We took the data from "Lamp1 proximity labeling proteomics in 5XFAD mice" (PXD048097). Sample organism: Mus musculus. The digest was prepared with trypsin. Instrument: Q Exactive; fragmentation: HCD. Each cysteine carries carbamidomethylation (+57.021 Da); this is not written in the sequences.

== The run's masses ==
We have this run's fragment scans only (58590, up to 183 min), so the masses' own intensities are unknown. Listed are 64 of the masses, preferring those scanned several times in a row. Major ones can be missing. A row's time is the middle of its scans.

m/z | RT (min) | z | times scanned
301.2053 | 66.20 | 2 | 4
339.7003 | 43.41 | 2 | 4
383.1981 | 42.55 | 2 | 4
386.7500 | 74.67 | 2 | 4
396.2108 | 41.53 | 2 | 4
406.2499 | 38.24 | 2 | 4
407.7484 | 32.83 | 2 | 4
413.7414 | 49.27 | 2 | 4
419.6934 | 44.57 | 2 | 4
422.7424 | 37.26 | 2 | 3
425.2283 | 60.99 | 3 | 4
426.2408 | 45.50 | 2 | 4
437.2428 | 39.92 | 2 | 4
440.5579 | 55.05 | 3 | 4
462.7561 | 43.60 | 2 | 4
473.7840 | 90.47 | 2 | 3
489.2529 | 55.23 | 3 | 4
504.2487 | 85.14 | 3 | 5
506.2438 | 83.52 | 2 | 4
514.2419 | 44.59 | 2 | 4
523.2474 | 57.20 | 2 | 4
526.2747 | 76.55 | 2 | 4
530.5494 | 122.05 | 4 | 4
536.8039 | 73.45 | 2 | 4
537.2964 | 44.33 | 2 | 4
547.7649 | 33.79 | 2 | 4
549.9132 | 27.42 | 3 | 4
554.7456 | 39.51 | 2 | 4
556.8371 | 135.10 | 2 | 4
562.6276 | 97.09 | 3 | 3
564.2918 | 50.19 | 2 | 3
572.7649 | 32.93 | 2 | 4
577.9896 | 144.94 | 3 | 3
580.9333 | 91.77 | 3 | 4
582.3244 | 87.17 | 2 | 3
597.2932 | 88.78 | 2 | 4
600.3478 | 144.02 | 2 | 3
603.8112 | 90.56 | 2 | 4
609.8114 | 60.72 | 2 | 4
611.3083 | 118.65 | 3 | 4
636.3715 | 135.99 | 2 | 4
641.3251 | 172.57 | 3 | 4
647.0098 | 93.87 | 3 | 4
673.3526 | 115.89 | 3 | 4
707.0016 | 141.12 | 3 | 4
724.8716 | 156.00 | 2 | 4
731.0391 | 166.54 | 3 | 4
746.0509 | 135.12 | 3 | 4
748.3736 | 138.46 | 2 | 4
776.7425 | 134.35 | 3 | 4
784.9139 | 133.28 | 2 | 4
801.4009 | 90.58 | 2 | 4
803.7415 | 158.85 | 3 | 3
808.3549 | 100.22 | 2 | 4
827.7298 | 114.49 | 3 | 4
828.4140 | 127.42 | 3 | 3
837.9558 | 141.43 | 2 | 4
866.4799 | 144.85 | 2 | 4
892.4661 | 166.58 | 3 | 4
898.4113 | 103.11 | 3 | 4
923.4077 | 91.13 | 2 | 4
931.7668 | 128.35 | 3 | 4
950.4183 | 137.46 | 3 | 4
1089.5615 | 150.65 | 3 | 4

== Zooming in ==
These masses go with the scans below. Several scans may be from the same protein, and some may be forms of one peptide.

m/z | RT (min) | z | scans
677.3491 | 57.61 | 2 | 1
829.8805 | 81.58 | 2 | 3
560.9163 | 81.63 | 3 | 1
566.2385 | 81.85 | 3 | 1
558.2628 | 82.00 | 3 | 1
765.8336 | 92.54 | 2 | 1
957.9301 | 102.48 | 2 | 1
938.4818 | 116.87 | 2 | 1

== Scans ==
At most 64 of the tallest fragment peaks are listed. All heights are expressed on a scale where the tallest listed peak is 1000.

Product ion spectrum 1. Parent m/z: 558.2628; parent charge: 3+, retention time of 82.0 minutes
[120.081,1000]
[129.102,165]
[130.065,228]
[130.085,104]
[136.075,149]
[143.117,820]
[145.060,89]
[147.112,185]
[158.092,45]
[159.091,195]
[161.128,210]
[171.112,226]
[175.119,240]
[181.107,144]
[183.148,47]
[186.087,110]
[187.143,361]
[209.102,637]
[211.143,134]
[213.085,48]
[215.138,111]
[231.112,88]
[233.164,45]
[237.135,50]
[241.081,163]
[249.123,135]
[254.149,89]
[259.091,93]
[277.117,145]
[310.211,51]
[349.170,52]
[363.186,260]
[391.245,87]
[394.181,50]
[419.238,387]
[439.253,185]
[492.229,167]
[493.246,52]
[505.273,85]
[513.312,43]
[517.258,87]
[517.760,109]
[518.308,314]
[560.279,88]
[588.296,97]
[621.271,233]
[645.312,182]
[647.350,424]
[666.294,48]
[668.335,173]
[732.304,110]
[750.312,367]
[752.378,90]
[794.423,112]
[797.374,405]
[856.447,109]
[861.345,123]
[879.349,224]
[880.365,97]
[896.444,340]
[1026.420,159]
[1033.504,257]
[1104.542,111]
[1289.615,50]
Peak assignments: no assignments
Sequences that fit: none found

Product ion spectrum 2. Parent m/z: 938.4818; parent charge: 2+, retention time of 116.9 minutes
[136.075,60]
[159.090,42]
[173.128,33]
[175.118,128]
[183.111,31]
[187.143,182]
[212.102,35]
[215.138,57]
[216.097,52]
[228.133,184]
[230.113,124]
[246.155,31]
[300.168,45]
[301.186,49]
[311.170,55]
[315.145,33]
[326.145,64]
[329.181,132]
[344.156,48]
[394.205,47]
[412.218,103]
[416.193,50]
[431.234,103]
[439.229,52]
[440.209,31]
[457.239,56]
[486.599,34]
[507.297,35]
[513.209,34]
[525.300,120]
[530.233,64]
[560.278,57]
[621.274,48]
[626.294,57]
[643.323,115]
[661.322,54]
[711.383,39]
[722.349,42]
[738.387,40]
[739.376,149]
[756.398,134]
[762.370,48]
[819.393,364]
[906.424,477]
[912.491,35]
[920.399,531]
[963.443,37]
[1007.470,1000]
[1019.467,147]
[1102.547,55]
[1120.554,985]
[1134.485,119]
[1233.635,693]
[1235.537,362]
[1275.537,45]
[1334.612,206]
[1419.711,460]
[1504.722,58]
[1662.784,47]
Peak assignments: 175.118 y1 +R | 228.133 b2 +NL | 329.181 b3 +T | 457.239 b4 +Q | 1102.547 b9 | 756.398 y7-NH3 | 311.170 b3-H2O | 439.229 b4-H2O | 440.209 b4-NH3 | 301.186 a3 | 159.090 imm W
Sequences that fit:
1. NLTQCWLSVVQGQVSR as its M+1 isotope - 0.30
2. QLQQYPRLREEMER - 0.10
Different peptides fit this precursor.
From: Cullin-9 (Cul9, Q80TT8), if the peptide is right

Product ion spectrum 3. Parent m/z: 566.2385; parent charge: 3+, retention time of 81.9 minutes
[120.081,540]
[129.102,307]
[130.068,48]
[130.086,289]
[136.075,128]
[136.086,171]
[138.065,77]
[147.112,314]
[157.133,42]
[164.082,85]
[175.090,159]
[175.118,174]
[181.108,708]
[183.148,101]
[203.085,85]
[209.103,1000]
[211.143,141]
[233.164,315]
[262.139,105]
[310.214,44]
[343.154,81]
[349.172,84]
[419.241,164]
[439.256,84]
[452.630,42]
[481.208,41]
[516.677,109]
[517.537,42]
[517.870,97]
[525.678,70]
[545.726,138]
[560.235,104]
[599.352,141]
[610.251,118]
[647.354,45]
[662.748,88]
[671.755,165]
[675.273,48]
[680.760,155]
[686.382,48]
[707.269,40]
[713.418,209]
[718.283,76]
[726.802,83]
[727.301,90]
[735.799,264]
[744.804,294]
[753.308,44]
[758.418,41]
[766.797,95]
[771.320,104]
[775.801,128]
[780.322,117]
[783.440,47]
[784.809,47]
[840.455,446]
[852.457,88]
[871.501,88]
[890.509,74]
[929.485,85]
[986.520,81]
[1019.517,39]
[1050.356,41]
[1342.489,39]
Peak assignments: 147.112 y1 +K | 262.139 y2 +D | 349.172 y3 +S | 175.090 y3^2 | 1050.356 y8 | 525.678 y8^2 | 744.804 y12^2 | 780.322 y13^2 +A | 209.103 b2 +HA | 419.241 b4 +PL | 647.354 b6 +VE | 481.208 b8^2 +FE[Cation:Ca] | 545.726 b9^2 +E | 610.251 b10^2 +E | 718.283 b12^2 +ES | 775.801 b13^2 +D | 129.102 y1-H2O | 130.086 y1-NH3 | 516.677 y8-H2O^2 | 735.799 y12-H2O^2 | 771.320 y13-H2O^2 | 766.797 b13-H2O^2 | 181.108 a2 | 560.235 prec-H2O^3 | 183.148 internal PL-CO | 211.143 internal PL | 310.214 internal PLV | 439.256 internal PLVE | 753.308 internal PLVEFE[Cation:Ca] | 120.081 imm F
Sequences that fit:
1. HAPLVEFEEEESDK, carrying a calcium ion in place of two protons (+37.947 Da) at an undetermined site - 0.90
From: Methylcrotonoyl-CoA carboxylase subunit alpha, mitochondrial (Mccc1, Q99MR8)

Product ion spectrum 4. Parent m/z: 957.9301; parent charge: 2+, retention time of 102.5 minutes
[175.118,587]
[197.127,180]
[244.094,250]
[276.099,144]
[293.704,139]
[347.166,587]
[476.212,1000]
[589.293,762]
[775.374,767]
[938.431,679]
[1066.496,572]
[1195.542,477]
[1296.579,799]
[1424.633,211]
Peak assignments: 175.118 y1 +R | 347.166 y3 +GD | 476.212 y4 +E | 589.293 y5 +I | 775.374 y6 +W | 938.431 y7 +Y | 1066.496 y8 +Q | 1195.542 y9 +E | 1296.579 y10 +T | 1424.633 y11 +Q | 197.127 b2-H2O | 276.099 internal M[Oxidation]Q
Sequences that fit:
1. LTEM[Oxidation]QTEQYWIEGDR - 0.99
From: AFG1-like ATPase (Afg1l, Q3V384)

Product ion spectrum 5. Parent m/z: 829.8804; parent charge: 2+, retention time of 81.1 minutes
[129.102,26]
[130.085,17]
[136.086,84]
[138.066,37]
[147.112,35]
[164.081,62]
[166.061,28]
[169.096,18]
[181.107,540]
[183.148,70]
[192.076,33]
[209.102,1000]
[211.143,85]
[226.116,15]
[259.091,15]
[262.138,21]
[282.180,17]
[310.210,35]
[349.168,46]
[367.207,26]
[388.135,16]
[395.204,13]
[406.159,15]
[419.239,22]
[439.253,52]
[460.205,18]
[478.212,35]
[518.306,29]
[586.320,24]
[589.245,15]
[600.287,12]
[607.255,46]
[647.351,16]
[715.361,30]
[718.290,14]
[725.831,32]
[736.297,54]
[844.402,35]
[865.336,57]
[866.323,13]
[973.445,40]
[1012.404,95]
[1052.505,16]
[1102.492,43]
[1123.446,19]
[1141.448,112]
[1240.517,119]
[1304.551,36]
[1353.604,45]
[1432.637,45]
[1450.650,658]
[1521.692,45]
Relative to scan 3, the neutral mass is about 37.95 Da lighter. The peaks in common include that scan's b2, b4, b6, y1, y2 and y3. Shifted by that mass, divided by the ion's charge: that scan's y8 to 1012.404, y12^2 to 725.831.
Peak assignments: 147.112 y1 +K | 262.138 y2 +D | 349.168 y3 +S | 478.212 y4 +E | 607.255 y5 +E | 736.297 y6 +E | 865.336 y7 +E | 1012.404 y8 +F | 1141.448 y9 +E | 1240.517 y10 +V | 1353.604 y11 +L | 1450.650 y12 +P | 725.831 y12^2 | 1521.692 y13 +A | 209.102 b2 +HA | 419.239 b4 +PL | 518.306 b5 +V | 647.351 b6 +E | 1052.505 b9 +FEE | 129.102 y1-H2O | 130.085 y1-NH3 | 460.205 y4-H2O | 589.245 y5-H2O | 718.290 y6-H2O | 1123.446 y9-H2O | 1432.637 y12-H2O | 181.107 a2 | 169.096 internal AP | 183.148 internal PL-CO | 211.143 internal PL | 259.091 internal EE | 282.180 internal APL | 310.210 internal PLV | 388.135 internal EEE | 406.159 internal EFE | 439.253 internal PLVE | 586.320 internal PLVEF | 715.361 internal PLVEFE
Sequences that fit:
1. HAPLVEFEEEESDK - 0.99
From: Methylcrotonoyl-CoA carboxylase subunit alpha, mitochondrial (Mccc1, Q99MR8)

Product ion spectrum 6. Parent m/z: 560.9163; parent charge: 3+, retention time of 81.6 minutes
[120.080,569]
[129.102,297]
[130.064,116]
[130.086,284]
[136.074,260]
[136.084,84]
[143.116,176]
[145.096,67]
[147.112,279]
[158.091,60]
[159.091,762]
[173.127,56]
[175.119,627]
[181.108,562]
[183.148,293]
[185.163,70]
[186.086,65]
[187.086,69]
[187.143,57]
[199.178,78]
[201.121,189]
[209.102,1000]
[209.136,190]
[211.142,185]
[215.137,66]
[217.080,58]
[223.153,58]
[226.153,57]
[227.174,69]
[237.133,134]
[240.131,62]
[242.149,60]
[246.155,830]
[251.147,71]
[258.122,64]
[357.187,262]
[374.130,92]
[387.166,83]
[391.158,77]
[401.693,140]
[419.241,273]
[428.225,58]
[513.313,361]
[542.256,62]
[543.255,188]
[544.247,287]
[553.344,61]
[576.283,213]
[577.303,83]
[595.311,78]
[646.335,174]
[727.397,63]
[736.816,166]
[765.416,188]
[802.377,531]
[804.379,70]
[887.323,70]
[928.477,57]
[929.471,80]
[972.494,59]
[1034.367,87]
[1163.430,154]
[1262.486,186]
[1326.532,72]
Peak assignments: 147.112 y1 +K | 887.323 y7 | 1163.430 y9 +EF | 1262.486 y10 +V | 736.816 y12^2 +PL | 209.102 b2 +HA | 419.241 b4 +PL | 129.102 y1-H2O | 130.086 y1-NH3 | 201.121 b4-H2O^2 | 181.108 a2 | 120.080 imm F
Sequences that fit:
1. HAPLVEFEEEESDK with a sodium ion in place of a proton (+21.982 Da) (unlocalised) - 0.40
From: Methylcrotonoyl-CoA carboxylase subunit alpha, mitochondrial (Mccc1, Q99MR8), if the peptide is right

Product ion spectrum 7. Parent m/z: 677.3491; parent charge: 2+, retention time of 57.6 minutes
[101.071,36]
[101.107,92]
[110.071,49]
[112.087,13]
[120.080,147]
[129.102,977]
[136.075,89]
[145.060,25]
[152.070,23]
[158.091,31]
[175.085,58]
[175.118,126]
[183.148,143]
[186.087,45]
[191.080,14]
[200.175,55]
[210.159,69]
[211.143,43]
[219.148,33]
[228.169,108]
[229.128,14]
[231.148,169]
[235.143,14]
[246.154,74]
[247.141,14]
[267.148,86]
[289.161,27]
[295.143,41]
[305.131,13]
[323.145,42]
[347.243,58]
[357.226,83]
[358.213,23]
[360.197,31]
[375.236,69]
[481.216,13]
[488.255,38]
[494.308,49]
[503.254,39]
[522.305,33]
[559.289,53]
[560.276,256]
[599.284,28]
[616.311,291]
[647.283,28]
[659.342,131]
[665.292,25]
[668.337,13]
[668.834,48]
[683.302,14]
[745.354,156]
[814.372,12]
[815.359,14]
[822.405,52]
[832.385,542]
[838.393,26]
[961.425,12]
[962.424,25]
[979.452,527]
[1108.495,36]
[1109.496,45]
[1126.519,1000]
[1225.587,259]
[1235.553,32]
Peak assignments: 175.118 y1 +R | 289.161 y2 +N | 360.197 y3 +A | 488.255 y4 +Q | 559.289 y5 +A | 616.311 y6 +G | 745.354 y7 +E | 832.385 y8 +S | 979.452 y9 +F | 1126.519 y10 +F | 1225.587 y11 +V | 228.169 b2 +KV | 375.236 b3 +F | 522.305 b4 +F | 158.091 y1-NH3 | 599.284 y6-NH3 | 814.372 y8-H2O | 815.359 y8-NH3 | 962.424 y9-NH3 | 1109.496 y10-NH3 | 210.159 b2-H2O | 211.143 b2-NH3 | 357.226 b3-H2O | 358.213 b3-NH3 | 101.107 a1 | 200.175 a2 | 347.243 a3 | 494.308 a4 | 668.337 prec-H2O^2 | 668.834 prec-NH3^2 | 186.087 internal AN | 219.148 internal VF-CO | 247.141 internal VF | 267.148 internal FF-CO | 295.143 internal FF | 101.071 imm Q | 112.087 imm R-NH3 | 120.080 imm F
Sequences that fit:
1. KVFFSEGAQANR - 0.99
From: Methylcrotonoyl-CoA carboxylase subunit alpha, mitochondrial (Mccc1, Q99MR8)

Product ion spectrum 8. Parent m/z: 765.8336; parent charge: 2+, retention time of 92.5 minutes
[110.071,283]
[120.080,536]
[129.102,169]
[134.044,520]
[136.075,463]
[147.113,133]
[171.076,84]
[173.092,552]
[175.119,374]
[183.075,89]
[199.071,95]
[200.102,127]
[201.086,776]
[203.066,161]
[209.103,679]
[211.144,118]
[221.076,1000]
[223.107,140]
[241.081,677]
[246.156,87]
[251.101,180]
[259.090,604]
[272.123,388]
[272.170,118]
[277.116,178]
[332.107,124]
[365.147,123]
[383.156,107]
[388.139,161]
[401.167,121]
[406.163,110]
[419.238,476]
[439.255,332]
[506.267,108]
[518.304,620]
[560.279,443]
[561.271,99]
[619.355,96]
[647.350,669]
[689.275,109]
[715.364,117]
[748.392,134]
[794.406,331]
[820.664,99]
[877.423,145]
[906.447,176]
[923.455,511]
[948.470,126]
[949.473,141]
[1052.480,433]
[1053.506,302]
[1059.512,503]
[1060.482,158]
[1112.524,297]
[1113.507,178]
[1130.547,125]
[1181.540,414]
Against scan 5, the neutral mass is about 128.09 Da lighter. Shared peaks include scan 5's b2, b4, b5 and b6. Moved by the same mass: that scan's y2 to 134.044 (y1 here), y3 to 221.076 (y2 here).
Peak assignments: 134.044 y1 +D | 221.076 y2 +S | 209.103 b2 +HA | 419.238 b4 +PL | 518.304 b5 +V | 647.350 b6 +E | 794.406 b7 +F | 923.455 b8 +E | 1181.540 b10 +EE | 203.066 y2-H2O | 332.107 y3-H2O | 619.355 a6 | 439.255 internal PLVE | 715.364 internal PLVEFE | 110.071 imm H | 120.080 imm F
Sequences that fit:
1. HAPLVEFEEEESD - 0.99
From: Methylcrotonoyl-CoA carboxylase subunit alpha, mitochondrial (Mccc1, Q99MR8)

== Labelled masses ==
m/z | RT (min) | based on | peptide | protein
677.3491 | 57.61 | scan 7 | KVFFSEGAQANR | Mccc1
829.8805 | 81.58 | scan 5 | HAPLVEFEEEESDK | Mccc1
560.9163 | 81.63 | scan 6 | HAPLVEFEEEESDK, carrying a sodium ion in place of a proton (+21.982 Da) at an undetermined site (only a guess) | Mccc1, if the peptide is right
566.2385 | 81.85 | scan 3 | HAPLVEFEEEESDK, carrying a calcium ion in place of two protons (+37.947 Da) at an undetermined site | Mccc1
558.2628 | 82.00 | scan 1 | unknown | -
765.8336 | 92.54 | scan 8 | HAPLVEFEEEESD | Mccc1
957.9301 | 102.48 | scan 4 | LTEM[Oxidation]QTEQYWIEGDR | Afg1l
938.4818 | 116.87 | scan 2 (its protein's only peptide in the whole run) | NLTQCWLSVVQGQVSR as its M+1 isotope (only a guess) | Cul9, if the peptide is right (rests on one peptide)

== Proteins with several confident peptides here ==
- Scans 3, 5, 7 and 8: 3 peptides of Methylcrotonoyl-CoA carboxylase subunit alpha, mitochondrial (Mccc1, Q99MR8). These scans cover residues 692-717 of its 717 residues. Scan 6 may belong here too.